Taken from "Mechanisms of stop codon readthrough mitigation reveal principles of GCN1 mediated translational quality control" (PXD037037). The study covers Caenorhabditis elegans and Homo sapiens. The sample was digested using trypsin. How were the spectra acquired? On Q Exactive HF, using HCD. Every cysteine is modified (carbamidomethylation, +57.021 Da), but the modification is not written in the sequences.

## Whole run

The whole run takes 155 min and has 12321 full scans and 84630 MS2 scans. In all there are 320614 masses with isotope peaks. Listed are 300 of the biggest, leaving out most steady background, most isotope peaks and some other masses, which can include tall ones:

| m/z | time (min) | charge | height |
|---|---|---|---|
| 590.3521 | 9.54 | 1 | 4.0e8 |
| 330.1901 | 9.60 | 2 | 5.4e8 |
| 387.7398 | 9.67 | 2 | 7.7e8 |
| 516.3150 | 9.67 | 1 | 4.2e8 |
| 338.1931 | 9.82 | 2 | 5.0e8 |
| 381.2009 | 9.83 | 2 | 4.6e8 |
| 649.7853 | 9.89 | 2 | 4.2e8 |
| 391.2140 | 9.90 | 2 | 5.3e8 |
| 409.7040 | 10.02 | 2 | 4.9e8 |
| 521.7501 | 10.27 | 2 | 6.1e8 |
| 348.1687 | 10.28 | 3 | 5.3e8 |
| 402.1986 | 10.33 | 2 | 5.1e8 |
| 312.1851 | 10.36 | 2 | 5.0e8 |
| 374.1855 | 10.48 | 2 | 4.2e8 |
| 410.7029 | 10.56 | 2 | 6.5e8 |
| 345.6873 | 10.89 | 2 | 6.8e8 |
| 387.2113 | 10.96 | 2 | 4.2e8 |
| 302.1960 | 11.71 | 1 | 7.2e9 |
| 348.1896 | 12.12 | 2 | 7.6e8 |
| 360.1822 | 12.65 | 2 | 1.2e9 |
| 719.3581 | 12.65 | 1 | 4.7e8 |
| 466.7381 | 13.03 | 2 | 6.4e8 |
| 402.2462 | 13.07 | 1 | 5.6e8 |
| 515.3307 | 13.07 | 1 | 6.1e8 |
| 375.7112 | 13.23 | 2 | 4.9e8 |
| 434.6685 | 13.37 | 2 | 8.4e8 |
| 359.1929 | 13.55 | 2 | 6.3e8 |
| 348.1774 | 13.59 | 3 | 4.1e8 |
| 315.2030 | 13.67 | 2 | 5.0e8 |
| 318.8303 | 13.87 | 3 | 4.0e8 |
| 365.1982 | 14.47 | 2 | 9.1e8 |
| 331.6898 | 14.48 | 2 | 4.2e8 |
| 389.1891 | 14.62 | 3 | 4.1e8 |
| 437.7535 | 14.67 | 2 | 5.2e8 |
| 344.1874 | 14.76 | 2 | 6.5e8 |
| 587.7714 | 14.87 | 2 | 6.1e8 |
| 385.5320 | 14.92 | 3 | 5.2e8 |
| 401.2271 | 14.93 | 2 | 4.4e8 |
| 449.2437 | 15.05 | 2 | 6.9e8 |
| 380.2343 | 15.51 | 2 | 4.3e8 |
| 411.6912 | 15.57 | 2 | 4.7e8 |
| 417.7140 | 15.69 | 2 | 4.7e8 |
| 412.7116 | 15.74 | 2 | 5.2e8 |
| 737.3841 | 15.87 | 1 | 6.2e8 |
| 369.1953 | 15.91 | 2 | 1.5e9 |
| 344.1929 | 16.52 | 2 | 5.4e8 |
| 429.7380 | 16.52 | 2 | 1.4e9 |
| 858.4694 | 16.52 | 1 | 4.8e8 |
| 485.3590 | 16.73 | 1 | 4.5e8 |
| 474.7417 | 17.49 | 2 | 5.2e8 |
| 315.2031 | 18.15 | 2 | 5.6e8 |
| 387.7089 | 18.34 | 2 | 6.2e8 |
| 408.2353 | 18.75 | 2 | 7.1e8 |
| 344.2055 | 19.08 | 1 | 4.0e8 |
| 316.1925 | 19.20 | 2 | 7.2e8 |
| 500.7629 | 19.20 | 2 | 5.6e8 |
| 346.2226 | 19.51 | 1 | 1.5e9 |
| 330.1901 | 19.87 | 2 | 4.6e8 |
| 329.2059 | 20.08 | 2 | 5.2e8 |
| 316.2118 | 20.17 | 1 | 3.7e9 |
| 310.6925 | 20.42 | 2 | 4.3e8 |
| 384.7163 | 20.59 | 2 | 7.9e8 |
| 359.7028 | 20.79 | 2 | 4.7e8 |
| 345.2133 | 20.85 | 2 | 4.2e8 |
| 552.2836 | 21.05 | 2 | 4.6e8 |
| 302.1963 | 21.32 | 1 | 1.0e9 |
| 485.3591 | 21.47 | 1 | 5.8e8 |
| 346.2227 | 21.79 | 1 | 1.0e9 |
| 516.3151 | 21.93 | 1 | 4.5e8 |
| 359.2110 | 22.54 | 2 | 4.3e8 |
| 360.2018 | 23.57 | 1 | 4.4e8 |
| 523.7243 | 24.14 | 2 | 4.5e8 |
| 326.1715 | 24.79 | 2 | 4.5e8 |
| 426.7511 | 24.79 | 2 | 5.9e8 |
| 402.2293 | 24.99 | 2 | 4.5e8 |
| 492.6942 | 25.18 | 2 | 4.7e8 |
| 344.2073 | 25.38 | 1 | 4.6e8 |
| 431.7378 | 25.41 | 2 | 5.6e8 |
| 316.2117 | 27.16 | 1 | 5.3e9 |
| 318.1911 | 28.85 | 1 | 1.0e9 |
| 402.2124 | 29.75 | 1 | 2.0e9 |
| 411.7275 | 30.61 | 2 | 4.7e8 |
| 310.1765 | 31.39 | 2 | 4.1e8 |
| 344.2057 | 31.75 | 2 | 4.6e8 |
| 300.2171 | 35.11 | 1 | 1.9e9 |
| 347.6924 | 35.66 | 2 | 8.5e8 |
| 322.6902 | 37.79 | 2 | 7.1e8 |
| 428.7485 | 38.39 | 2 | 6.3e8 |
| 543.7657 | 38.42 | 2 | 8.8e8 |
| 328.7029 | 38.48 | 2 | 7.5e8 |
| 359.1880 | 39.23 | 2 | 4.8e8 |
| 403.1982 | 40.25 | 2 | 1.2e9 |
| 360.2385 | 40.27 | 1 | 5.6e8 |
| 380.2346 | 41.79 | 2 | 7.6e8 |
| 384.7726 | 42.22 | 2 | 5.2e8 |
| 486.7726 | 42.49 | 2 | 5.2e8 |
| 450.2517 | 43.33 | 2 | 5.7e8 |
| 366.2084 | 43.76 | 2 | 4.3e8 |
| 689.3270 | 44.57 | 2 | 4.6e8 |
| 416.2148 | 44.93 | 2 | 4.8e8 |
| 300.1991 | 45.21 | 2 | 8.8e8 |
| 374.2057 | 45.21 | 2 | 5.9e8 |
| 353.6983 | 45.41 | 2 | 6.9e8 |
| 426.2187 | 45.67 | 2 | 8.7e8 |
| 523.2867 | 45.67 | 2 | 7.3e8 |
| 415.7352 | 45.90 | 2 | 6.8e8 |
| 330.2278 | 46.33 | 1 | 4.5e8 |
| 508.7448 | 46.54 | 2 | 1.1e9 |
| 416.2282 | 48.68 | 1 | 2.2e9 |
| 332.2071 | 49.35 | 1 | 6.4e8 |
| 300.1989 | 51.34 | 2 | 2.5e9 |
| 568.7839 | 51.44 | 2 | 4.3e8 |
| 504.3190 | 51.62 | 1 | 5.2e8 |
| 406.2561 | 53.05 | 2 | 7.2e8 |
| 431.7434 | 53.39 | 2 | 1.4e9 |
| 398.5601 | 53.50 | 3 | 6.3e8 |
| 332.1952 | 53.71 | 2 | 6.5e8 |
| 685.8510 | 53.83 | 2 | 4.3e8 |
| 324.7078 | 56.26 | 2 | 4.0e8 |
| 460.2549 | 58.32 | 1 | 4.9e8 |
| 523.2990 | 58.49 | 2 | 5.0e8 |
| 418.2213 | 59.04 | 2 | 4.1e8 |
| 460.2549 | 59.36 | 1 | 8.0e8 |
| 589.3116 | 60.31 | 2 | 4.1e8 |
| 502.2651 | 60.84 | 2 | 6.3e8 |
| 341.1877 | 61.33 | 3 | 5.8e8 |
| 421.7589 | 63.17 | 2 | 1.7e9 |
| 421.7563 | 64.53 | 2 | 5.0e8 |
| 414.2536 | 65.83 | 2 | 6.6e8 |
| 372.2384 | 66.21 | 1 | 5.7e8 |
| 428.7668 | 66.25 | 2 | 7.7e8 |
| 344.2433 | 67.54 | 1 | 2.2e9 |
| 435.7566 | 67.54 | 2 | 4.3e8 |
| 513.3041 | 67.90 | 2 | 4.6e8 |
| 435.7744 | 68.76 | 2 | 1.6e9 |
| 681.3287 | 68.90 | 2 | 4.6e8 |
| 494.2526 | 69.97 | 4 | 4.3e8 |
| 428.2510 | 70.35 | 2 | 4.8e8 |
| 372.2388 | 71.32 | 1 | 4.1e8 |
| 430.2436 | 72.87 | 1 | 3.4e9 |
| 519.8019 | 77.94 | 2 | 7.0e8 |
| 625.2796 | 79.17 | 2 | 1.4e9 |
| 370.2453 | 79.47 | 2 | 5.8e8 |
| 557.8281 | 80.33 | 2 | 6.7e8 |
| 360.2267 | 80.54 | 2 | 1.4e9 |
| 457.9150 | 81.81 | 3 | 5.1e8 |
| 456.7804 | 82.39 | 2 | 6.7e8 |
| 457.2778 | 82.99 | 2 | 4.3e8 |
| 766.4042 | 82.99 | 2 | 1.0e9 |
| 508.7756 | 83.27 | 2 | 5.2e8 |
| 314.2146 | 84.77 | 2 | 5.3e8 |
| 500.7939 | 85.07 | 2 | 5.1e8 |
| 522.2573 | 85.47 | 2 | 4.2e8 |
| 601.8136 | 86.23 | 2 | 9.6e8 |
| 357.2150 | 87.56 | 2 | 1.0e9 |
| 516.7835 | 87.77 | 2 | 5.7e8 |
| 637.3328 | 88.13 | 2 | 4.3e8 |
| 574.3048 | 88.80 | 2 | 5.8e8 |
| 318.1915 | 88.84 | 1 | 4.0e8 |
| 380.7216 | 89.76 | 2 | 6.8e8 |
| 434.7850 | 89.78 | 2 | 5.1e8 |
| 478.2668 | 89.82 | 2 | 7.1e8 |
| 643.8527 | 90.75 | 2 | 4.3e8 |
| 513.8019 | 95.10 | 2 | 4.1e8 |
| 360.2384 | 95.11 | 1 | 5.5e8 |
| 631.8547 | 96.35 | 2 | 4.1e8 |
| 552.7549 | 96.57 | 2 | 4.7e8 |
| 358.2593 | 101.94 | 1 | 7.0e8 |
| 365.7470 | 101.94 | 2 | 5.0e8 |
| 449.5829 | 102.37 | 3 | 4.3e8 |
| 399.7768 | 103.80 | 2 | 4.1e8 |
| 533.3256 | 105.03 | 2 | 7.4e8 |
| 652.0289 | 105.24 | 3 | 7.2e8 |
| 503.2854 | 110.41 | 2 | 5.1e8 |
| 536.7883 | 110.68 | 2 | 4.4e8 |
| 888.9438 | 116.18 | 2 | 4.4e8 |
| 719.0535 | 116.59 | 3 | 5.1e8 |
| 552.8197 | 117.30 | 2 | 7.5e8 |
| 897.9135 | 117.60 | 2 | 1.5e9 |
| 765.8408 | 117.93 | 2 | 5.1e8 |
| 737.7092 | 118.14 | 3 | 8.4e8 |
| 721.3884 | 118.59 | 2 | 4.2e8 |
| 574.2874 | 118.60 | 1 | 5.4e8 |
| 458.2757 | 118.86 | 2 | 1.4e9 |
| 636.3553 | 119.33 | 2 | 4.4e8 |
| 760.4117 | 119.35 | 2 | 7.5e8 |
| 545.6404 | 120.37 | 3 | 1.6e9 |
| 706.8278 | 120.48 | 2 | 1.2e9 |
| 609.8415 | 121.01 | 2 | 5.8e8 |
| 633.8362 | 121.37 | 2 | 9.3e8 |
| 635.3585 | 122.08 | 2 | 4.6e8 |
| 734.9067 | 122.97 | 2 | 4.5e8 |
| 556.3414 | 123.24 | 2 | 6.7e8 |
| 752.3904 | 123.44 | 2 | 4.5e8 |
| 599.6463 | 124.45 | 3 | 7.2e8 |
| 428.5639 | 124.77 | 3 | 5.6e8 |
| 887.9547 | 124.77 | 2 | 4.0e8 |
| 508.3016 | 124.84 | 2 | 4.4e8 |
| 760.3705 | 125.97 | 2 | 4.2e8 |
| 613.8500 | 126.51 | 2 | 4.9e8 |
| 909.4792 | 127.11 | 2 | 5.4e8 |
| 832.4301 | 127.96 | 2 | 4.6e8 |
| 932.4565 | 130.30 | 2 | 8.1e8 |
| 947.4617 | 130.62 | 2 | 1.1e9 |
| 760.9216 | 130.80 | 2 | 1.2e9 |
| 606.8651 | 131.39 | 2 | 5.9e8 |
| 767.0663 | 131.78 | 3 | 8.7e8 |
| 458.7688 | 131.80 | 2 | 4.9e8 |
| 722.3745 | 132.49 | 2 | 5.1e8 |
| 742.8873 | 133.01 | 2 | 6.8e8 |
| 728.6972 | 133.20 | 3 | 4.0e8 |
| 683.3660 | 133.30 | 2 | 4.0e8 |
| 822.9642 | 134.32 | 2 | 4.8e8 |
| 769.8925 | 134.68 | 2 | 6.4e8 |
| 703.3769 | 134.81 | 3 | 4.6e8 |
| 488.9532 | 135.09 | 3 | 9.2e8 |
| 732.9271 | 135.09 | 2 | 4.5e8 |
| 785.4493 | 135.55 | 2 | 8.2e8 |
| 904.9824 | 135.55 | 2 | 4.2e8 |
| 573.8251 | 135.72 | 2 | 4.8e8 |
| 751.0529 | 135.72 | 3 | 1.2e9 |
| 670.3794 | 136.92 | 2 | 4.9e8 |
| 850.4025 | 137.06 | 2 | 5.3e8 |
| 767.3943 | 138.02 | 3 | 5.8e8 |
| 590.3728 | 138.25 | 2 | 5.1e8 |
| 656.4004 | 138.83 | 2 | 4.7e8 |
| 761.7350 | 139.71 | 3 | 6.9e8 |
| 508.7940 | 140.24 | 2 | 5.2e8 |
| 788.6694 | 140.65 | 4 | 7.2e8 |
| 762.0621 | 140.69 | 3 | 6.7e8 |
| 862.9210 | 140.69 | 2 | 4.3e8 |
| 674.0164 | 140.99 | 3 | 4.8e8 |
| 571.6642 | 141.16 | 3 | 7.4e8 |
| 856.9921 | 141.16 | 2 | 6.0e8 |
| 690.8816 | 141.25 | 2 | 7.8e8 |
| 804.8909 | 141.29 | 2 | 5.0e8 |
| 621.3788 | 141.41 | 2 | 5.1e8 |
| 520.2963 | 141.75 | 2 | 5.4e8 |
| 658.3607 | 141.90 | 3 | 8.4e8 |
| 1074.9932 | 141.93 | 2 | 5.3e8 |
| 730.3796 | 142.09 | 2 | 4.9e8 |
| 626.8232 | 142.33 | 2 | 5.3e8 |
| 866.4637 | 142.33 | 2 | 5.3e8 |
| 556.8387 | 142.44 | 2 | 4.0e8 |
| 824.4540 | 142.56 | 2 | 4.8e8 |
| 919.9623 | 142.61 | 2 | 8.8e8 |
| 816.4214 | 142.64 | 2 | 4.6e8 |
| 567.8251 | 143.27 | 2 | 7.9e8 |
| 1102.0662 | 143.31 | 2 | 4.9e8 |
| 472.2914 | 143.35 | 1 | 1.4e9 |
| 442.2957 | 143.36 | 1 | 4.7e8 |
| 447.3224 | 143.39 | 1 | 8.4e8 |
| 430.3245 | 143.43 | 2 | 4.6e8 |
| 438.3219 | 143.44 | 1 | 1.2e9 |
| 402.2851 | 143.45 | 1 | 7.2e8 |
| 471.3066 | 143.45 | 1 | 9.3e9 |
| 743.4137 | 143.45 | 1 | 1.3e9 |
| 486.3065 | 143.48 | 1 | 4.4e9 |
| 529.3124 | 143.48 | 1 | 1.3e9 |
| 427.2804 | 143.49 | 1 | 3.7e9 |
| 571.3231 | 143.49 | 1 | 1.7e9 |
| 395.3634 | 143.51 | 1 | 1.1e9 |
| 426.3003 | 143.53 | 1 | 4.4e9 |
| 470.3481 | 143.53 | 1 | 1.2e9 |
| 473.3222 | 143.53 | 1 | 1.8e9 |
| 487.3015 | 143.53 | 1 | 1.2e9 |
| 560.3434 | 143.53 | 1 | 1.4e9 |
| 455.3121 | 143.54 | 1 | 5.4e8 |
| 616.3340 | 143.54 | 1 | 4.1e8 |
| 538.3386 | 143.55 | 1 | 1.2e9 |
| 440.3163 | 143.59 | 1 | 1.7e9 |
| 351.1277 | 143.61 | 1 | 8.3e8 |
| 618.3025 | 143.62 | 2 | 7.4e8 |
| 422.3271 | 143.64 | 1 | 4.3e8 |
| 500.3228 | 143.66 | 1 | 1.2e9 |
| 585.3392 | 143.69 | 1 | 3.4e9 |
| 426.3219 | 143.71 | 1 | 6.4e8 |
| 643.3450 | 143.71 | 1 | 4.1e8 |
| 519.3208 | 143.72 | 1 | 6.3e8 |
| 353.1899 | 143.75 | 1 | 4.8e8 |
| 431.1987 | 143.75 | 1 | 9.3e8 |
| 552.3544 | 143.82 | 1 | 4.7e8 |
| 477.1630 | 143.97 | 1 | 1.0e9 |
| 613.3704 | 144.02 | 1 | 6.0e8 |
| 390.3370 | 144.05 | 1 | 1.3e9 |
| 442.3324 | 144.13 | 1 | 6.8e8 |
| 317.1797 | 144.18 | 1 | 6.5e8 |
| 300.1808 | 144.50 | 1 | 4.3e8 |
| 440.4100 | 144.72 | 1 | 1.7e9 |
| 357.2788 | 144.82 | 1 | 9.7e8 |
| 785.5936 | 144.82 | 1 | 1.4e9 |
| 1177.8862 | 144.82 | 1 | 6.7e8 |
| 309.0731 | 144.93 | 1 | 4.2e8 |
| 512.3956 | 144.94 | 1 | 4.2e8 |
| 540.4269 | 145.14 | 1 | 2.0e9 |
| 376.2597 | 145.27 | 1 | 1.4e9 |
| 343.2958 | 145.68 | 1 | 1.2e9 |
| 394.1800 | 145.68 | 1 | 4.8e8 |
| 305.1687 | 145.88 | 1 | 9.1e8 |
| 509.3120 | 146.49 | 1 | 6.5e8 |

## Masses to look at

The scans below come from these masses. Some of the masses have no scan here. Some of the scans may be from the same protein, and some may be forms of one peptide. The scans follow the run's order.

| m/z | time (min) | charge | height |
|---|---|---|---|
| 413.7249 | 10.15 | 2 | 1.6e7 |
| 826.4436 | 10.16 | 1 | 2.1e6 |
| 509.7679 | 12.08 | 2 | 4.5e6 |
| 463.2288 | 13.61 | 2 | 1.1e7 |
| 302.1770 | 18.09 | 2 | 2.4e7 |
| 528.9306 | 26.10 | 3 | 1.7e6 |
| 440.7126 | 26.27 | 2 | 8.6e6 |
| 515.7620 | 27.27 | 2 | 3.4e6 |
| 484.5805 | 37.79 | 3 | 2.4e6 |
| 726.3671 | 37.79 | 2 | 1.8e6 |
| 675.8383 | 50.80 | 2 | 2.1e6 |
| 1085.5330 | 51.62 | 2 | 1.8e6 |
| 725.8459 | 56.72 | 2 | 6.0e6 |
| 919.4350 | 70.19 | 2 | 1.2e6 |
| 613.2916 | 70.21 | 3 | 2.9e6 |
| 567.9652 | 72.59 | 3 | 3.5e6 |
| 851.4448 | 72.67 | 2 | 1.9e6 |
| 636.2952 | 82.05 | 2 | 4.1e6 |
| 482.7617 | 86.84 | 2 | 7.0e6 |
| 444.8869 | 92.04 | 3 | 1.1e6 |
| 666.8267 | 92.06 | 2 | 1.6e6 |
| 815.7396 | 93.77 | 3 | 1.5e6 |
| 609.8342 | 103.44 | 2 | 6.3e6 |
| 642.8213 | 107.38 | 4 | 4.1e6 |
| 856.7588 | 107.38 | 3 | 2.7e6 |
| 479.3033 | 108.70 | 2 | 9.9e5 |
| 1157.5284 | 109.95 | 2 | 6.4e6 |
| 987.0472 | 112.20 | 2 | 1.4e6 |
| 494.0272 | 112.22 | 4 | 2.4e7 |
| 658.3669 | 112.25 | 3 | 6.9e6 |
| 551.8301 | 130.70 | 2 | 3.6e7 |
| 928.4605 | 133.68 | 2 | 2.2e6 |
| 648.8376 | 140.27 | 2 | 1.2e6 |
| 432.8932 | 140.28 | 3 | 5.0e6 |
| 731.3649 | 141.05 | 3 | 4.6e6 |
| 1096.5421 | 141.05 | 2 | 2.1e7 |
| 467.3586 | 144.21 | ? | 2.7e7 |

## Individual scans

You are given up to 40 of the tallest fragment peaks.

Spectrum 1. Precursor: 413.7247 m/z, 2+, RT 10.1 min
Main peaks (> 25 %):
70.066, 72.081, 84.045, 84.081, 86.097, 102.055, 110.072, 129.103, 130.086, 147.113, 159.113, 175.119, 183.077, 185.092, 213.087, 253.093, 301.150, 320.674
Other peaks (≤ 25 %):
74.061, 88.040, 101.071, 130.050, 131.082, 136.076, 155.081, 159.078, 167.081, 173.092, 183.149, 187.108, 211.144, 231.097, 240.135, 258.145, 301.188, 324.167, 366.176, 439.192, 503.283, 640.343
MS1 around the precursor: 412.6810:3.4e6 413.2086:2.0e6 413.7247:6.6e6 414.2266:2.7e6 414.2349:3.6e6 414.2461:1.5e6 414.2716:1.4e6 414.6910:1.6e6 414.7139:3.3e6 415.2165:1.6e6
Candidate peptides:
1. SVHDLQK, 98%
From: MYOsin heavy chain structural genes (myo-5, Q21000)
Peaks accounted for: 72.081 is V immonium | 84.045 is Q-NH3 immonium | 84.081 is K-NH3 immonium | 86.097 is L/I immonium | 88.040 is D immonium | 101.071 is Q immonium | 110.072 is H immonium | 129.103 is y1-H2O+ | 130.086 is y1-NH3+ | 147.113 is y1+ | 159.113 is a2+ | 187.108 is b2+ | 253.093 is internal HD | 258.145 is y2-NH3+ | 320.674 is y5++ | 324.167 is b3+ | 366.176 is internal HDL | 439.192 is b4+ | 503.283 is y4+ | 640.343 is y5+

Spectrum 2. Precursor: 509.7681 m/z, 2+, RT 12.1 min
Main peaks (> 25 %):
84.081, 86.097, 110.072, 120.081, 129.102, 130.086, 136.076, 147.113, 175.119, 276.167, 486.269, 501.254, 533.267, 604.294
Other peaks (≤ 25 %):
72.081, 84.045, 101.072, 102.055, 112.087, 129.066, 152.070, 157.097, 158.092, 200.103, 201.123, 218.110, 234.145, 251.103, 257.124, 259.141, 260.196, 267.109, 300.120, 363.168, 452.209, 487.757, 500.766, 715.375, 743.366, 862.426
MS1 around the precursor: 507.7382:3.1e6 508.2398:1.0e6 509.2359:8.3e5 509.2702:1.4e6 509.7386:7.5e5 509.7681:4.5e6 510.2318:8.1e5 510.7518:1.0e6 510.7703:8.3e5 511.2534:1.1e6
Candidate peptides:
1. RTLDQETR, 99%
From: MYOsin heavy chain structural genes (myo-5, Q21000)
Peaks accounted for: 84.045 is E-H2O immonium | 86.097 is L/I immonium | 101.072 is Q immonium | 102.055 is E immonium | 112.087 is R-NH3 immonium | 158.092 is y1-NH3+ | 175.119 is y1+ | 259.141 is y2-NH3+ | 276.167 is y2+ | 486.269 is b4+ | 500.766 is p-H2O++ | 501.254 is p-NH3++ | 533.267 is y4+ | 715.375 is a6+ | 743.366 is b6+ | 862.426 is y7+

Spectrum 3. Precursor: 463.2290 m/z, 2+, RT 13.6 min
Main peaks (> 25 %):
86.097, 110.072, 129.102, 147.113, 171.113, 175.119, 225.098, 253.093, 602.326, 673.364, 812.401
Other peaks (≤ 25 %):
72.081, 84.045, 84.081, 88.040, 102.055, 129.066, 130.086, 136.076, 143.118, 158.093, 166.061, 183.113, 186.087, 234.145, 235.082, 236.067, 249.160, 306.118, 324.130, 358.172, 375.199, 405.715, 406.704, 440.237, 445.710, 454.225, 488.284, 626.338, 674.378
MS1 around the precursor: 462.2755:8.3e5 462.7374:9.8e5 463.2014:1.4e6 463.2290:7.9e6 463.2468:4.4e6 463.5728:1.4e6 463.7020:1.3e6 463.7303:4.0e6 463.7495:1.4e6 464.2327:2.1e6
Candidate peptides:
1. DHANLAER, 99%
From: MYOsin heavy chain structural genes (myo-5, Q21000)
Peaks accounted for: 84.045 is E-H2O immonium | 86.097 is L/I immonium | 88.040 is a1+ | 102.055 is E immonium | 110.072 is H immonium | 158.093 is y1-NH3+ | 175.119 is y1+ | 186.087 is internal AN | 225.098 is a2+ | 235.082 is b2-H2O+ | 253.093 is b2+ | 306.118 is b3-H2O+ | 324.130 is b3+ | 358.172 is y3-NH3+ | 375.199 is y3+ | 405.715 is y7++ | 454.225 is p-H2O++ | 488.284 is y4+ | 602.326 is y5+ | 673.364 is y6+

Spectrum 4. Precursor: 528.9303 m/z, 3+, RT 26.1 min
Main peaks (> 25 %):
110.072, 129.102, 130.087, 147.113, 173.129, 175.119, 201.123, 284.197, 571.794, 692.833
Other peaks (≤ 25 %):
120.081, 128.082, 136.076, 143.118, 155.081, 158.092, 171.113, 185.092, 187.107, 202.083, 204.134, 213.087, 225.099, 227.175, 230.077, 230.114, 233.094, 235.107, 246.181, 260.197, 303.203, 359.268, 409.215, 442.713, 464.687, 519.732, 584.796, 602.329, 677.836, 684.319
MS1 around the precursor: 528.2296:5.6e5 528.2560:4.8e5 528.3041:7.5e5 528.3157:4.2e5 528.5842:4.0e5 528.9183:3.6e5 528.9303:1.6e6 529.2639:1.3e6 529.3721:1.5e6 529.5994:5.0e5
Candidate peptides:
1. SLSESRDHANLAER, 90%
From: MYOsin heavy chain structural genes (myo-5, Q21000)
Peaks accounted for: 110.072 is H immonium | 158.092 is y1-NH3+ | 173.129 is a2+ | 175.119 is y1+ | 201.123 is b2+ | 584.796 is y10++ | 602.329 is y5+ | 684.319 is y12-NH3++ | 692.833 is y12++

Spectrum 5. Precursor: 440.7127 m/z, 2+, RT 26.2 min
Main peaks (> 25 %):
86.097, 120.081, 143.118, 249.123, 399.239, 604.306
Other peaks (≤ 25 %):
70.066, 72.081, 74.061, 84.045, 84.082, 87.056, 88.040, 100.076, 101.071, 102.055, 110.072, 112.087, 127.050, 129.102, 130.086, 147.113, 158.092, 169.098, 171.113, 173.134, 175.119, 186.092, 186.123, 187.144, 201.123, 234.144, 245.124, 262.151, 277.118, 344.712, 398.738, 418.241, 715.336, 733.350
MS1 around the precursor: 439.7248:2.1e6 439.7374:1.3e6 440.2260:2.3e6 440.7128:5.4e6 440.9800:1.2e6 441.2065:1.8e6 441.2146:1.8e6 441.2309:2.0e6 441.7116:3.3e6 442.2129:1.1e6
Candidate peptides:
1. FEGEGVSR, 99%
From: MYOsin heavy chain structural genes (myo-5, Q21000)
Peaks accounted for: 72.081 is V immonium | 84.045 is E-H2O immonium | 102.055 is E immonium | 112.087 is R-NH3 immonium | 120.081 is F immonium | 158.092 is y1-NH3+ | 175.119 is y1+ | 245.124 is y2-NH3+ | 249.123 is a2+ | 262.151 is y2+ | 277.118 is b2+ | 418.241 is y4+ | 604.306 is y6+ | 715.336 is y7-H2O+ | 733.350 is y7+

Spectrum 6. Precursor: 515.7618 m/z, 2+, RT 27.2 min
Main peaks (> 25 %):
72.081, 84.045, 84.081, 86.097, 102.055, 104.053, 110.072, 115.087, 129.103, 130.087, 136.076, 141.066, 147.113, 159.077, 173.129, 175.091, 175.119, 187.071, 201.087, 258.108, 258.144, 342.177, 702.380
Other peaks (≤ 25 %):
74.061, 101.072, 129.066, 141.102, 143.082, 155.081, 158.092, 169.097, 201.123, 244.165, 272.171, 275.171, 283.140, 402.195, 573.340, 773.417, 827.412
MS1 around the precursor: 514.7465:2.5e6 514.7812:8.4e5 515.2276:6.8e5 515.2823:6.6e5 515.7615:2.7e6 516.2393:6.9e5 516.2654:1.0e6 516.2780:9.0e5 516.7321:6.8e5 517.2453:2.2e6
Candidate peptides:
1. ADAAENALQK, 99%
From: MYOsin heavy chain structural genes (myo-5, Q21000)
Peaks accounted for: 84.045 is E-H2O immonium | 84.081 is K-NH3 immonium | 86.097 is L/I immonium | 101.072 is Q immonium | 102.055 is E immonium | 129.103 is y1-H2O+ | 130.087 is y1-NH3+ | 147.113 is y1+ | 159.077 is a2+ | 187.071 is b2+ | 258.108 is b3+ | 258.144 is y2-NH3+ | 275.171 is y2+ | 573.340 is y5+ | 702.380 is y6+ | 773.417 is y7+

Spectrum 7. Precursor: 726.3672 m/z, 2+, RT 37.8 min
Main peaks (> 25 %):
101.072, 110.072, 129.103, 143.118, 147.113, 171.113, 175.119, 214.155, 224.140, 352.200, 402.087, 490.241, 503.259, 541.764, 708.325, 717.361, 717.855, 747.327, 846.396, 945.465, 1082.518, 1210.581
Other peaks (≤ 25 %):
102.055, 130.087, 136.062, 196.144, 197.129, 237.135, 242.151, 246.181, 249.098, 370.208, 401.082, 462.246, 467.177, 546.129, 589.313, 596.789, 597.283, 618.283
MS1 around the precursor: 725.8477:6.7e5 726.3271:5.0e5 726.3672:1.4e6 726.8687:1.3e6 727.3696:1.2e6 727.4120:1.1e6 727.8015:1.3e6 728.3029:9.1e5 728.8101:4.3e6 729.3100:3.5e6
Candidate peptides:
1. QLQHVVEDAQER, 99%
From: MYOsin heavy chain structural genes (myo-5, Q21000)
Peaks accounted for: 101.072 is a1+ | 102.055 is E immonium | 110.072 is H immonium | 175.119 is y1+ | 214.155 is a2+ | 224.140 is b2-H2O+ | 237.135 is internal HV | 242.151 is b2+ | 352.200 is b3-H2O+ | 370.208 is b3+ | 490.241 is b4-NH3+ | 503.259 is y4+ | 541.764 is y9++ | 589.313 is b5-NH3+ | 596.789 is y10-H2O++ | 597.283 is y10-NH3++ | 618.283 is y5+ | 717.361 is p-H2O++ | 717.855 is p-NH3++ | 747.327 is y6+ | 846.396 is y7+ | 945.465 is y8+ | 1082.518 is y9+ | 1210.581 is y10+

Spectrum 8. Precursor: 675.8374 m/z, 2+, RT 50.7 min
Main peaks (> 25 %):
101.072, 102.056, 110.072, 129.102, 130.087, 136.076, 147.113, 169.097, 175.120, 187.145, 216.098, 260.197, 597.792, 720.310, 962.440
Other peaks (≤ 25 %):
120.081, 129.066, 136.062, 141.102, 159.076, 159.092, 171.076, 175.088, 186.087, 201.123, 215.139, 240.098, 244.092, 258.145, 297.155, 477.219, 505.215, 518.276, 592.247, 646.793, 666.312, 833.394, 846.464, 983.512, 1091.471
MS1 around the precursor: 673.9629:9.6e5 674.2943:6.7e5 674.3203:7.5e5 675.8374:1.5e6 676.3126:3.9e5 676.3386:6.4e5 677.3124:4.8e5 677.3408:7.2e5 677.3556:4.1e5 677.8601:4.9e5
Candidate peptides:
1. [-17.0265]-QQQHSQLEELK, 99%
From: MYOsin heavy chain structural genes (myo-5, Q21000)
Peaks accounted for: 101.072 is Q immonium | 102.056 is E immonium | 110.072 is H immonium | 129.102 is y1-H2O+ | 130.087 is y1-NH3+ | 147.113 is y1+ | 216.098 is internal SQ | 240.098 is b2+ | 260.197 is y2+ | 477.219 is a4+ | 505.215 is b4+ | 518.276 is y4+ | 592.247 is b5+ | 720.310 is b6+ | 833.394 is b7+ | 846.464 is y7+ | 962.440 is b8+ | 983.512 is y8+ | 1091.471 is b9+

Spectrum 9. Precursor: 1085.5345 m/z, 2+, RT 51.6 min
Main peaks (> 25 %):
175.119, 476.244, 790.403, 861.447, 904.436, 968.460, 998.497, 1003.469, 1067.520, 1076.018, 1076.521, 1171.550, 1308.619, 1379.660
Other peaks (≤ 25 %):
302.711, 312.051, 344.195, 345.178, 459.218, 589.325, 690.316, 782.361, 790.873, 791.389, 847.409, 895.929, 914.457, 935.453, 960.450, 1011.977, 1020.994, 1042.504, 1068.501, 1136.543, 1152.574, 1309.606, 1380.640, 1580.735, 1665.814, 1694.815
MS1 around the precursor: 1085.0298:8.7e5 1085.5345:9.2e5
Candidate peptides:
1. LADELRSEQEHASNLNQSK selected as M+1, 99%
From: MYOsin heavy chain structural genes (myo-5, Q21000)
Peaks accounted for: 344.195 is y3-H2O+ | 345.178 is y3-NH3+ | 459.218 is y4-NH3+ | 476.244 is y4+ | 589.325 is y5+ | 782.361 is b14-NH3++ | 790.403 is y7+ | 790.873 is b14++ | 847.409 is b15++ | 861.447 is y8+ | 895.929 is b16-NH3++ | 904.436 is b16++ | 914.457 is b8+ | 935.453 is y16++ | 968.460 is b17++ | 998.497 is y9+ | 1003.469 is b18-NH3++ | 1011.977 is b18++ | 1042.504 is b9+ | 1076.018 is p-H2O++ | 1076.521 is p-NH3++ | 1171.550 is b10+ | 1308.619 is b11+ | 1379.660 is b12+ | 1580.735 is b14+

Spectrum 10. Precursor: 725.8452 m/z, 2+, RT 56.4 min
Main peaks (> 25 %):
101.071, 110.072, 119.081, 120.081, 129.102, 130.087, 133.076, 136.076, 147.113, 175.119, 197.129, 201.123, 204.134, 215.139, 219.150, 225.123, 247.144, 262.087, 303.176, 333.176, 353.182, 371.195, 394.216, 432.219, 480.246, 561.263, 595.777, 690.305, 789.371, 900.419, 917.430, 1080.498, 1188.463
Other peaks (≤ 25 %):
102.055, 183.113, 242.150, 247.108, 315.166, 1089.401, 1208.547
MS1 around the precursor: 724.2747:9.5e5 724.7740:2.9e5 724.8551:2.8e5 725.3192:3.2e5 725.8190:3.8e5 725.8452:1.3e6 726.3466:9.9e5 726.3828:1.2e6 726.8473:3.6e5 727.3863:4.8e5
Candidate peptides:
1. ELQYQVEEEQR, 99%
From: MYOsin heavy chain structural genes (myo-5, Q21000)
Peaks accounted for: 101.071 is Q immonium | 102.055 is a1+ | 136.076 is Y immonium | 175.119 is y1+ | 215.139 is a2+ | 225.123 is b2-H2O+ | 242.150 is internal LQ | 303.176 is y2+ | 353.182 is b3-H2O+ | 371.195 is b3+ | 432.219 is y3+ | 561.263 is y4+ | 595.777 is y9-H2O++ | 690.305 is y5+ | 789.371 is y6+ | 900.419 is y7-NH3+ | 917.430 is y7+ | 1080.498 is y8+ | 1208.547 is y9+

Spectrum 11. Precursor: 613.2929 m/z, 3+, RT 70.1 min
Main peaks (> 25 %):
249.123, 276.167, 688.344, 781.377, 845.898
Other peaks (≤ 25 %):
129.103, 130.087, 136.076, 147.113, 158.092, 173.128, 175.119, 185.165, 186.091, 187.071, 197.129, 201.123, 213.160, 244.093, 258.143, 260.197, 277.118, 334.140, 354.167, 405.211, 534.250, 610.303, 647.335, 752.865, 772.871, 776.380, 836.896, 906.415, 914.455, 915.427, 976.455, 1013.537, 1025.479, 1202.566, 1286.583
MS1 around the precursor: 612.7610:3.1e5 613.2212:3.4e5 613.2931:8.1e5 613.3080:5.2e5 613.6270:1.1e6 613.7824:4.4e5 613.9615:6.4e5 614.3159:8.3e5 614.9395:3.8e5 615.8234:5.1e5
Candidate peptides:
1. FEGEGVSRAEELEETR, 99%
From: MYOsin heavy chain structural genes (myo-5, Q21000)
Peaks accounted for: 158.092 is y1-NH3+ | 175.119 is y1+ | 187.071 is internal EG | 244.093 is internal GEG | 249.123 is a2+ | 276.167 is y2+ | 277.118 is b2+ | 334.140 is b3+ | 405.211 is y3+ | 534.250 is y4+ | 610.303 is y10++ | 647.335 is y5+ | 688.344 is y12++ | 752.865 is y13++ | 776.380 is y6+ | 781.377 is y14++ | 836.896 is y15-H2O++ | 845.898 is y15++ | 915.427 is b9-H2O+ | 976.455 is y8+ | 1202.566 is y10-NH3+

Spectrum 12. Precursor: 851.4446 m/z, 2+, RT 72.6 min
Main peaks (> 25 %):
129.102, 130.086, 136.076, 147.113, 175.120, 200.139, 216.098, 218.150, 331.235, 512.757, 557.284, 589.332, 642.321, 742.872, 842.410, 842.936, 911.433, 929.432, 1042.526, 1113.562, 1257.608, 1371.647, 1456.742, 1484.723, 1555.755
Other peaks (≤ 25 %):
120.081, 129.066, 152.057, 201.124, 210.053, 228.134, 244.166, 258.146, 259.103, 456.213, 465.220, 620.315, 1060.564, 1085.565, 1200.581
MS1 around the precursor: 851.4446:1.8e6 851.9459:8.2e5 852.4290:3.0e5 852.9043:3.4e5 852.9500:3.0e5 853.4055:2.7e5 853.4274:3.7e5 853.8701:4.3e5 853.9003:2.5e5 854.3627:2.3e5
Candidate peptides:
1. RQIEDAESLASGNLAK, 99%
From: MYOsin heavy chain structural genes (myo-5, Q21000)
Peaks accounted for: 129.102 is y1-H2O+ | 130.086 is y1-NH3+ | 147.113 is y1+ | 200.139 is y2-H2O+ | 201.124 is y2-NH3+ | 216.098 is internal ASG | 218.150 is y2+ | 228.134 is internal NL | 259.103 is internal SGN | 331.235 is y3+ | 456.213 is b8-H2O++ | 465.220 is b8++ | 512.757 is b9-H2O++ | 557.284 is b10++ | 589.332 is y6+ | 642.321 is b5+ | 742.872 is b14++ | 842.410 is b7+ | 842.936 is p-NH3++ | 911.433 is b8-H2O+ | 929.432 is b8+ | 1042.526 is b9+ | 1060.564 is y11+ | 1085.565 is a10+ | 1113.562 is b10+ | 1200.581 is b11+ | 1257.608 is b12+ | 1371.647 is b13+ | 1456.742 is a14+ | 1484.723 is b14+ | 1555.755 is b15+

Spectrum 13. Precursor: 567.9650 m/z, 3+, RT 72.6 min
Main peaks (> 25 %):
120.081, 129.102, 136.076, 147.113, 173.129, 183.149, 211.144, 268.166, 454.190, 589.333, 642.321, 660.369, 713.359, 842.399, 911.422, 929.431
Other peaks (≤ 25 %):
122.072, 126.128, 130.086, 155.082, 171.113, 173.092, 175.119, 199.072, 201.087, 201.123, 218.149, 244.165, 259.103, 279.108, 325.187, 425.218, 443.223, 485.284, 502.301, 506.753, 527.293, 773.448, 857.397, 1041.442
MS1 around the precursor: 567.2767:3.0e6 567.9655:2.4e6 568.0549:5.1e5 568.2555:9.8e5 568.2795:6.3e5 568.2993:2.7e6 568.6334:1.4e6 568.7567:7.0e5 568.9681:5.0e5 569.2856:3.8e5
The same neutral mass as scan 12, at another charge and at about the same time. Shared peaks include scan 12's b5+, b7+, b8+, y1+, y2+ and y6+.
Candidate peptides:
1. RQIEDAESLASGNLAK, 99%
From: MYOsin heavy chain structural genes (myo-5, Q21000)
Peaks accounted for: 129.102 is y1-H2O+ | 130.086 is y1-NH3+ | 147.113 is y1+ | 201.123 is y2-NH3+ | 218.149 is y2+ | 259.103 is internal SGN | 502.301 is y5+ | 527.293 is b4+ | 589.333 is y6+ | 642.321 is b5+ | 660.369 is y7+ | 713.359 is b6+ | 773.448 is y8+ | 842.399 is b7+ | 911.422 is b8-H2O+ | 929.431 is b8+

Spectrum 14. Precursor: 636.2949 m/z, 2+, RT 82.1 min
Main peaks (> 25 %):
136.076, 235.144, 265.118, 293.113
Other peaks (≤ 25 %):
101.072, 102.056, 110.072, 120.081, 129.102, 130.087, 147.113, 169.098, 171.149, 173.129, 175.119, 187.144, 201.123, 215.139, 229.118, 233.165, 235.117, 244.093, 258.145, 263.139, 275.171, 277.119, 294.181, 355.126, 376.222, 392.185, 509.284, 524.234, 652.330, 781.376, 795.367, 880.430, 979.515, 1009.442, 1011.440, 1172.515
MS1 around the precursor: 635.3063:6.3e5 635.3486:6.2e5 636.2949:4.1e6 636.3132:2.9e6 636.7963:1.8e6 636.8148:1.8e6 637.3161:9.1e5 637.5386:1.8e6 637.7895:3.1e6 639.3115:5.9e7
Candidate peptides:
1. VYEDQLDDFK, 99%
From: Alpha-2-macroglobulin RAP C-terminal domain-containing protein (5N226, G5EF26)
Peaks accounted for: 101.072 is Q immonium | 102.056 is E immonium | 120.081 is F immonium | 129.102 is y1-H2O+ | 130.087 is y1-NH3+ | 136.076 is Y immonium | 147.113 is y1+ | 201.123 is internal LD-CO | 229.118 is internal LD | 235.144 is a2+ | 244.093 is internal DQ | 263.139 is b2+ | 294.181 is y2+ | 392.185 is b3+ | 524.234 is y4+ | 1009.442 is y8+ | 1172.515 is y9+
Likely interfering peptide: YEVVEFETQK (2+, m/z 636.31): 275.171 is y2+ | 293.113 is b2+ | 376.222 is y3+ | 652.330 is y5+ | 781.376 is y6+ | 979.515 is y8+

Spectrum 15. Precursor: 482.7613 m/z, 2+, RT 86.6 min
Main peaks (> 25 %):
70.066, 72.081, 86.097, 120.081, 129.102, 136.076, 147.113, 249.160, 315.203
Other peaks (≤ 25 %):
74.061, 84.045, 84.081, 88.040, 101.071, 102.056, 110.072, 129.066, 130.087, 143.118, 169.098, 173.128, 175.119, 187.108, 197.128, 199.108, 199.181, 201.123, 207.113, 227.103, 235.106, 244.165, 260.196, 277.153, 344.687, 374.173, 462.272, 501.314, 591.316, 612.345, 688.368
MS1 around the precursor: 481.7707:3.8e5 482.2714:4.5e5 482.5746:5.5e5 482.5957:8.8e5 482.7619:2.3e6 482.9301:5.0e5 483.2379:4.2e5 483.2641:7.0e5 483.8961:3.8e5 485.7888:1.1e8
Candidate peptides:
1. YLPEFPAK, 98%
From: Beta-lactamase-related domain-containing protein (lact-9, O62481)
Peaks accounted for: 70.066 is P immonium | 84.045 is E-H2O immonium | 84.081 is K-NH3 immonium | 86.097 is L/I immonium | 102.056 is E immonium | 120.081 is F immonium | 129.102 is y1-H2O+ | 130.087 is y1-NH3+ | 136.076 is Y immonium | 147.113 is y1+ | 169.098 is internal PA | 199.108 is internal PE-CO | 201.123 is y2-NH3+ | 227.103 is internal PE | 249.160 is a2+ | 277.153 is b2+ | 315.203 is y3+ | 344.687 is y6++ | 374.173 is internal PEF | 462.272 is y4+ | 591.316 is y5+ | 688.368 is y6+

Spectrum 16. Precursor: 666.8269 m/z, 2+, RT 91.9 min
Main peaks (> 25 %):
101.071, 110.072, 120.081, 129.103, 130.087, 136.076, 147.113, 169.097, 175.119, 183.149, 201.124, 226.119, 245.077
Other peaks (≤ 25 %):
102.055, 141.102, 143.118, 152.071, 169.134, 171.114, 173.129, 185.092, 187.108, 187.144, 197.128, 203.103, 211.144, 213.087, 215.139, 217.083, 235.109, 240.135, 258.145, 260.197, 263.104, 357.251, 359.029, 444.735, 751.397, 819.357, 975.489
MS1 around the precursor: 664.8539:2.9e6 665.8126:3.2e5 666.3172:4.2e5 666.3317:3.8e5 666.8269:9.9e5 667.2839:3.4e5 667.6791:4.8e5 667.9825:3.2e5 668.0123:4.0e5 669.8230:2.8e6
Candidate peptides:
1. DELSHFESQLK, 99%
From: Alpha-2-macroglobulin RAP C-terminal domain-containing protein (5N226, G5EF26)
Peaks accounted for: 101.071 is Q immonium | 102.055 is E immonium | 110.072 is H immonium | 120.081 is F immonium | 129.103 is y1-H2O+ | 130.087 is y1-NH3+ | 147.113 is y1+ | 217.083 is a2+ | 245.077 is b2+ | 260.197 is y2+ | 444.735 is y7++ | 751.397 is y6+ | 975.489 is y8+

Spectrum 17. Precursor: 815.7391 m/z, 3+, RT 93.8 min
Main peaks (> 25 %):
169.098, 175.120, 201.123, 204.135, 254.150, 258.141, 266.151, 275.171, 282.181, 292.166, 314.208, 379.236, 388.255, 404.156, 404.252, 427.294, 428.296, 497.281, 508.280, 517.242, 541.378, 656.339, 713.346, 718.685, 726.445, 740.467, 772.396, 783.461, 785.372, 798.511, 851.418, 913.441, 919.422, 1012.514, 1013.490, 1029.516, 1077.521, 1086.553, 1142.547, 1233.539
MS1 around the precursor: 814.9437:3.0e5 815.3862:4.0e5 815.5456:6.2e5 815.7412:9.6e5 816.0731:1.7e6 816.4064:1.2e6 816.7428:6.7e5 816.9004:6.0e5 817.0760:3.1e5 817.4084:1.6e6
Candidate peptides:
1. YKPPAIEVEDYQVQEHDSIGK, 90%
From: Tyrosine-protein kinase receptor ver-3 (ver-3, Q21038)
Peaks accounted for: 204.135 is y2+ | 266.151 is internal PPA | 282.181 is internal PAI | 292.166 is b2+ | 379.236 is internal PPAI | 404.252 is y4+ | 508.280 is internal PPAIE | 656.339 is y6+ | 718.685 is y19+++ | 785.372 is y7+ | 913.441 is y8+ | 1012.514 is y9+ | 1077.521 is y19++

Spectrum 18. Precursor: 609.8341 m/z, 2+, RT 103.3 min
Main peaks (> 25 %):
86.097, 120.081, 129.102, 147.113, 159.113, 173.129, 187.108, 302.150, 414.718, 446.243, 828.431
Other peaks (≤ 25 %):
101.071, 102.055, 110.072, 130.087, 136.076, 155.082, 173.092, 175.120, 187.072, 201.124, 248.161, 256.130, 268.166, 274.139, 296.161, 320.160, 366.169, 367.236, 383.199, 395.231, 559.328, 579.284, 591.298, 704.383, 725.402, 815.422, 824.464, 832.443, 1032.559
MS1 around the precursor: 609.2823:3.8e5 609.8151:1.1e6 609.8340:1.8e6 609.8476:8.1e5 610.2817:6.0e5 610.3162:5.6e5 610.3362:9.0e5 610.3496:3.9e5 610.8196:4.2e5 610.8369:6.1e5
Candidate peptides:
1. SVSIQLDDITK, 99%
From: Si:ch211-1a19.3 (CELE_T20F10.2, O18092)
Peaks accounted for: 86.097 is L/I immonium | 101.071 is Q immonium | 129.102 is y1-H2O+ | 130.087 is y1-NH3+ | 147.113 is y1+ | 159.113 is a2+ | 187.108 is b2+ | 248.161 is y2+ | 256.130 is b3-H2O+ | 274.139 is b3+ | 591.298 is y5+ | 704.383 is y6+ | 815.422 is y7-NH3+ | 832.443 is y7+ | 1032.559 is y9+

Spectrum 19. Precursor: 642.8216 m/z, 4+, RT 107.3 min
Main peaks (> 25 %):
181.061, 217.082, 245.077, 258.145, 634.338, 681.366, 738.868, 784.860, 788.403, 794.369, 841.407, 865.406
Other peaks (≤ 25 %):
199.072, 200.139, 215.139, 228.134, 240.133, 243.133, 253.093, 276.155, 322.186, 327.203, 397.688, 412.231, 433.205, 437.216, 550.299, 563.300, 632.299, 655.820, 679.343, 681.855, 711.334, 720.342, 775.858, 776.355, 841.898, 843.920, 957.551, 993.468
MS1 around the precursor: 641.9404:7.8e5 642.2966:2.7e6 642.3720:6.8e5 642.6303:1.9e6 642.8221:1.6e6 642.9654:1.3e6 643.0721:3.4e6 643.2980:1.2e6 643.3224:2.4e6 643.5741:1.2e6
Candidate peptides:
1. LAHDLEDAQVDADRANSIASSLEK, 99%
From: MYOsin heavy chain structural genes (myo-5, Q21000)
Peaks accounted for: 200.139 is internal QV-CO | 215.139 is internal LE-CO | 217.082 is internal ED-CO | 228.134 is internal QV | 243.133 is internal LE | 245.077 is internal ED | 253.093 is internal HD | 258.145 is y2-H2O+ | 276.155 is y2+ | 322.186 is b3+ | 397.688 is b7++ | 433.205 is b8++ | 437.216 is b4+ | 550.299 is b5+ | 563.300 is y5+ | 634.338 is y6+ | 679.343 is b6+ | 681.366 is y13++ | 738.868 is y14++ | 776.355 is b7-H2O+ | 788.403 is y15++ | 794.369 is b7+ | 843.920 is y16-NH3++ | 865.406 is b8+ | 993.468 is b9+

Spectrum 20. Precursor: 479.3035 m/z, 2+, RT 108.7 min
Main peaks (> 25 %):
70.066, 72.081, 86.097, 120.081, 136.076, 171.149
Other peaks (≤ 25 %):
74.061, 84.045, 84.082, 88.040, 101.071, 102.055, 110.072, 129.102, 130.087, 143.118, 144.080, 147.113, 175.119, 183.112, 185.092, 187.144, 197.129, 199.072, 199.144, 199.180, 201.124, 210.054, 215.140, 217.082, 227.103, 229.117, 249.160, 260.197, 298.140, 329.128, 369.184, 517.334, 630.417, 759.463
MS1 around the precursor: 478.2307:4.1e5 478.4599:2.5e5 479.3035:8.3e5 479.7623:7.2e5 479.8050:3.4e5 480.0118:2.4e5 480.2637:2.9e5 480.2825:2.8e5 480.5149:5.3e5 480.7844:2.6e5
Candidate peptides:
1. VVEIGSILK, 99%
From: HotDog ACOT-type domain-containing protein (CELE_T22B7.7, Q23044)
Peaks accounted for: 72.081 is V immonium | 84.045 is E-H2O immonium | 84.082 is K-NH3 immonium | 86.097 is L/I immonium | 102.055 is E immonium | 129.102 is y1-H2O+ | 130.087 is y1-NH3+ | 147.113 is y1+ | 171.149 is a2+ | 183.112 is internal SI-H2O | 199.144 is b2+ | 201.124 is internal SI | 229.117 is internal VE | 260.197 is y2+ | 517.334 is y5+ | 630.417 is y6+ | 759.463 is y7+

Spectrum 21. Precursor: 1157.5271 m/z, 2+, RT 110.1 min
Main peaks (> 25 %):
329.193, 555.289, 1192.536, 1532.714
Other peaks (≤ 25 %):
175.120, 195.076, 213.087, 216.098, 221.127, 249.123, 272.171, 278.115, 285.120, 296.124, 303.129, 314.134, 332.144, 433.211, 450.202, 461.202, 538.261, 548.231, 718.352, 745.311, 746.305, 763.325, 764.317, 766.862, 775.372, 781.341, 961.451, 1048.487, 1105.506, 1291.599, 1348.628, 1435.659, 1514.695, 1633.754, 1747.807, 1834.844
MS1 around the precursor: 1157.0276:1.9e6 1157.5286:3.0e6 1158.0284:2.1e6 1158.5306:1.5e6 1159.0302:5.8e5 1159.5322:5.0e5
Candidate peptides: not identified

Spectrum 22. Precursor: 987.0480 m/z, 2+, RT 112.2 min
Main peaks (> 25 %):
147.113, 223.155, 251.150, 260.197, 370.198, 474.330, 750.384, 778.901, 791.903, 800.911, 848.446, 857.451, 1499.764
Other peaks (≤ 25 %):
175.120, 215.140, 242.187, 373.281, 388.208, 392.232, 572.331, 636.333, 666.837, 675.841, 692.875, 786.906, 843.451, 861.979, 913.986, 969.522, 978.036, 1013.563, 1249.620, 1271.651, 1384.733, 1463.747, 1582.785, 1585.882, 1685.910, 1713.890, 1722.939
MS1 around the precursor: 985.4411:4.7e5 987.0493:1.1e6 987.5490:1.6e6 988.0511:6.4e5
Candidate peptides:
1. HLHLAIRGDEELDTLIK, 99%
From: Histone H2A.V (htz-1, Q27511)
Peaks accounted for: 147.113 is y1+ | 215.140 is internal TL | 223.155 is a2+ | 242.187 is y2-H2O+ | 251.150 is b2+ | 260.197 is y2+ | 370.198 is b3-H2O+ | 373.281 is y3+ | 388.208 is b3+ | 474.330 is y4+ | 572.331 is b5+ | 636.333 is b11++ | 692.875 is b12++ | 750.384 is b13++ | 791.903 is b14-H2O++ | 800.911 is b14++ | 848.446 is b15-H2O++ | 857.451 is b15++ | 861.979 is y15++ | 913.986 is b16++ | 978.036 is p-H2O++ | 1013.563 is b9+ | 1271.651 is b11+ | 1384.733 is b12+ | 1499.764 is b13+ | 1582.785 is b14-H2O+ | 1585.882 is y14+ | 1713.890 is b15+ | 1722.939 is y15+

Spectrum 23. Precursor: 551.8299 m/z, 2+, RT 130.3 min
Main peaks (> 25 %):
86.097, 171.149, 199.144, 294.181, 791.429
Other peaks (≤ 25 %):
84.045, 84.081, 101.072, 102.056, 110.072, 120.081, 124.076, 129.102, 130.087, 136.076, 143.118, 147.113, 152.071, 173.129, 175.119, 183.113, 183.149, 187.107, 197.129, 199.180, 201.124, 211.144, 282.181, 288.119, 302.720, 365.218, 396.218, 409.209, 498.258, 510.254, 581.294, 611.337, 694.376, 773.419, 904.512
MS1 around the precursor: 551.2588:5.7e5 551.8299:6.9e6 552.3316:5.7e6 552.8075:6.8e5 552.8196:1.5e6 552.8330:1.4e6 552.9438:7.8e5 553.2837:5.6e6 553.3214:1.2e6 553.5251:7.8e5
Candidate peptides:
1. VVIPLATDFK, 99%
From: HotDog ACOT-type domain-containing protein (CELE_T22B7.7, Q23044)
Peaks accounted for: 84.081 is K-NH3 immonium | 86.097 is L/I immonium | 120.081 is F immonium | 129.102 is y1-H2O+ | 130.087 is y1-NH3+ | 147.113 is y1+ | 171.149 is a2+ | 183.149 is internal IP-CO | 199.144 is b2+ | 211.144 is internal IP | 282.181 is internal PLA | 288.119 is internal ATD | 294.181 is y2+ | 396.218 is y7++ | 409.209 is y3+ | 498.258 is internal PLATD | 510.254 is y4+ | 581.294 is y5+ | 694.376 is y6+ | 773.419 is y7-H2O+ | 791.429 is y7+ | 904.512 is y8+

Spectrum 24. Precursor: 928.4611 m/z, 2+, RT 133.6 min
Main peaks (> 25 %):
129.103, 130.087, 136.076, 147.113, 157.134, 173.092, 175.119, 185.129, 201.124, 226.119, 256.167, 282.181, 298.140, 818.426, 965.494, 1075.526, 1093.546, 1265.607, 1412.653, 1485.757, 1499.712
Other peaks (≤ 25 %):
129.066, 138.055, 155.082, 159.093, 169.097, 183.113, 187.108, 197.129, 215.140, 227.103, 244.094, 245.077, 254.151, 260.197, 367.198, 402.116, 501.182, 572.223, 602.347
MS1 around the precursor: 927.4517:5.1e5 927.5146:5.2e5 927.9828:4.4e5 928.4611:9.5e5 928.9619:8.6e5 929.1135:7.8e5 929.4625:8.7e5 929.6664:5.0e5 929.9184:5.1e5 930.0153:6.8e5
Candidate peptides:
1. IAATSFGDGAFSENLDIK, 99%
From: Tyrosine-protein kinase receptor ver-3 (ver-3, Q21038)
Peaks accounted for: 129.066 is internal GA | 129.103 is y1-H2O+ | 130.087 is y1-NH3+ | 147.113 is y1+ | 155.082 is internal AT-H2O | 157.134 is a2+ | 173.092 is internal AT | 185.129 is b2+ | 244.094 is internal EN | 256.167 is b3+ | 260.197 is y2+ | 602.347 is y5+ | 818.426 is y7+ | 965.494 is y8+ | 1075.526 is y10-H2O+ | 1093.546 is y10+ | 1265.607 is y12+ | 1412.653 is y13+ | 1499.712 is y14+

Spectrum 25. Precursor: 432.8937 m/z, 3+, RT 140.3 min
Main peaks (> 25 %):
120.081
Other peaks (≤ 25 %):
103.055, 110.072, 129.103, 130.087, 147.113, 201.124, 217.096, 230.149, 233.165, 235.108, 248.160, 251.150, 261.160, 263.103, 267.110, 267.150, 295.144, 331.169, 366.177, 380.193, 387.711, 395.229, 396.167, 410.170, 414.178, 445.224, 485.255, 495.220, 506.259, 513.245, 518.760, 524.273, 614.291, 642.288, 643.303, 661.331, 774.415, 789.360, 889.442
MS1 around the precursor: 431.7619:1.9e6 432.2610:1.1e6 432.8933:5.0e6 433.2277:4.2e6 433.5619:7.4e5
Candidate peptides:
1. LFFDLHEFTK, 99%
From: COP9 signalosome complex subunit 2 (csn-2, O01422)
Peaks accounted for: 110.072 is H immonium | 120.081 is F immonium | 129.103 is y1-H2O+ | 130.087 is y1-NH3+ | 147.113 is y1+ | 230.149 is y2-H2O+ | 233.165 is a2+ | 235.108 is internal FD-CO | 248.160 is y2+ | 251.150 is internal LH | 261.160 is b2+ | 263.103 is internal FD | 267.110 is internal HE | 267.150 is internal FF-CO | 295.144 is internal FF | 331.169 is y5++ | 366.177 is internal DLH | 380.193 is internal LHE | 387.711 is y6++ | 395.229 is y3+ | 396.167 is internal HEF-H2O | 410.170 is internal FFD | 414.178 is internal HEF | 445.224 is y7++ | 495.220 is internal DLHE | 506.259 is y4-H2O+ | 513.245 is internal FDLH | 518.760 is y8++ | 524.273 is y4+ | 661.331 is y5+ | 774.415 is y6+ | 889.442 is y7+

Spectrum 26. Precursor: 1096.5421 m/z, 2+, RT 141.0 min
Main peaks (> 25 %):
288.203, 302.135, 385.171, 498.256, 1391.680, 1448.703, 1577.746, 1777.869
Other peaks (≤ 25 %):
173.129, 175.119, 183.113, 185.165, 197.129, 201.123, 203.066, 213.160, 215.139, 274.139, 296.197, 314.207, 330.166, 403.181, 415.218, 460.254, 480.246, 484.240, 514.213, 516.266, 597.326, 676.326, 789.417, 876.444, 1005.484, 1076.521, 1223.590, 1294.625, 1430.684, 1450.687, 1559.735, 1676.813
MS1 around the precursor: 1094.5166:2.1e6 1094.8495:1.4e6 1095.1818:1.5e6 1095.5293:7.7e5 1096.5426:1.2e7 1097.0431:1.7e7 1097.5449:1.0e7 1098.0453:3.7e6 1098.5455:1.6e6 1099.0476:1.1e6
Candidate peptides:
1. SDVITVEGPAFAESISEGDIR, 99%
From: Dihydrolipoyllysine-residue succinyltransferase component of 2-oxoglutarate dehydrogenase complex, mitochondrial (dlst-1, O45148)
Peaks accounted for: 173.129 is internal TV-CO | 175.119 is y1+ | 183.113 is internal TV-H2O | 185.165 is internal VI-CO | 197.129 is internal IT-H2O | 201.123 is internal TV | 203.066 is b2+ | 213.160 is internal VI | 215.139 is internal IT | 274.139 is a3+ | 288.203 is y2+ | 296.197 is internal VIT-H2O | 302.135 is b3+ | 314.207 is internal VIT | 330.166 is internal TVE | 415.218 is b4+ | 460.254 is y4+ | 498.256 is b5-H2O+ | 516.266 is b5+ | 597.326 is b6-H2O+ | 676.326 is y6+ | 789.417 is y7+ | 876.444 is y8+ | 1005.484 is y9+ | 1076.521 is y10+ | 1223.590 is y11+ | 1294.625 is y12+ | 1391.680 is y13+ | 1430.684 is y14-H2O+ | 1448.703 is y14+ | 1559.735 is y15-H2O+ | 1577.746 is y15+ | 1676.813 is y16+ | 1777.869 is y17+

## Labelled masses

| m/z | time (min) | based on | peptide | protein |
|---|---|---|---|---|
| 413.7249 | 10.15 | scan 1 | SVHDLQK | myo-5 |
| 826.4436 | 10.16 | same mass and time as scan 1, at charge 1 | SVHDLQK | myo-5 |
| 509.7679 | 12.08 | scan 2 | RTLDQETR | myo-5 |
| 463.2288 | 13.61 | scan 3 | DHANLAER | myo-5 |
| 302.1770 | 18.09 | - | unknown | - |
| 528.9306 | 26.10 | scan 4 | SLSESRDHANLAER | myo-5 |
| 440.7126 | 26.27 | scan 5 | FEGEGVSR | myo-5 |
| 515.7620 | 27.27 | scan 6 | ADAAENALQK | myo-5 |
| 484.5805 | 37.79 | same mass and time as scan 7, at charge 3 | QLQHVVEDAQER | myo-5 |
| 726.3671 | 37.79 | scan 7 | QLQHVVEDAQER | myo-5 |
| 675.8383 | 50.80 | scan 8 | [-17.0265]-QQQHSQLEELK | myo-5 |
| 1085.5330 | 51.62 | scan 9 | LADELRSEQEHASNLNQSK selected as M+1 | myo-5 |
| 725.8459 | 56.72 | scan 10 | ELQYQVEEEQR | myo-5 |
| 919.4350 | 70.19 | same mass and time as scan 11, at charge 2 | FEGEGVSRAEELEETR | myo-5 |
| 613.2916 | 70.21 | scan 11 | FEGEGVSRAEELEETR | myo-5 |
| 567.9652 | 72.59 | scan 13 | RQIEDAESLASGNLAK | myo-5 |
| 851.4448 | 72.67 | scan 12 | RQIEDAESLASGNLAK | myo-5 |
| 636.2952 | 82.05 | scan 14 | VYEDQLDDFK | 5N226 |
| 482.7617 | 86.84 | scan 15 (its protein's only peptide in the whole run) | YLPEFPAK | lact-9 (rests on one peptide) |
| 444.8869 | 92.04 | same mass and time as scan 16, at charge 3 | DELSHFESQLK | 5N226 |
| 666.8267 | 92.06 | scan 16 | DELSHFESQLK | 5N226 |
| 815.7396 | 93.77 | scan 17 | YKPPAIEVEDYQVQEHDSIGK | ver-3 |
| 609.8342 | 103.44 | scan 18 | SVSIQLDDITK | Si:ch211-1a19.3 (O18092) |
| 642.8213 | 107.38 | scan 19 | LAHDLEDAQVDADRANSIASSLEK | myo-5 |
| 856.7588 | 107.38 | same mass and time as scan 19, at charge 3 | LAHDLEDAQVDADRANSIASSLEK | myo-5 |
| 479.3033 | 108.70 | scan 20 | VVEIGSILK | HotDog ACOT-type domain-containing protein (Q23044) |
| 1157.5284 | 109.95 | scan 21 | unknown | - |
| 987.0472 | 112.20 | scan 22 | HLHLAIRGDEELDTLIK | htz-1 |
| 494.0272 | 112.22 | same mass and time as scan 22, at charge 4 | HLHLAIRGDEELDTLIK | htz-1 |
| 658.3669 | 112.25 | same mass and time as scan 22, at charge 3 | HLHLAIRGDEELDTLIK | htz-1 |
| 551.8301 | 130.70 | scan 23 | VVIPLATDFK | HotDog ACOT-type domain-containing protein (Q23044) |
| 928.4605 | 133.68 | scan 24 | IAATSFGDGAFSENLDIK | ver-3 |
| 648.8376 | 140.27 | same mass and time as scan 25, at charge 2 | LFFDLHEFTK | csn-2 |
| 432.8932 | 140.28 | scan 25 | LFFDLHEFTK | csn-2 |
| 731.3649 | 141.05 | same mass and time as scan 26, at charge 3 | SDVITVEGPAFAESISEGDIR | dlst-1 |
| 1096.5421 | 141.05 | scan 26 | SDVITVEGPAFAESISEGDIR | dlst-1 |
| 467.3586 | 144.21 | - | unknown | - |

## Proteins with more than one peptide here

- Scans 1, 2, 3, 4, 5, 6, 7, 8, 9, 10, 11, 12, 13 and 19: 13 peptides of MYOsin heavy chain structural genes (myo-5, Q21000). These scans cover residues 1316-1334, 1385-1400, 1431-1454, 1532-1538, 1662-1686, 1775-1793, 1890-1905 and 1908-1929 of its 1974 residues.
- Scans 14 and 16: 2 peptides of Alpha-2-macroglobulin RAP C-terminal domain-containing protein (5N226, G5EF26). These scans cover residues 161-170 and 246-256 of its 316 residues.
- Scans 17 and 24: 2 peptides of Tyrosine-protein kinase receptor ver-3 (ver-3, Q21038). These scans cover residues 18-38 and 401-418 of its 1227 residues.
- Scans 20 and 23: 2 peptides of HotDog ACOT-type domain-containing protein (CELE_T22B7.7, Q23044). These scans cover residues 77-86 and 312-320 of its 393 residues.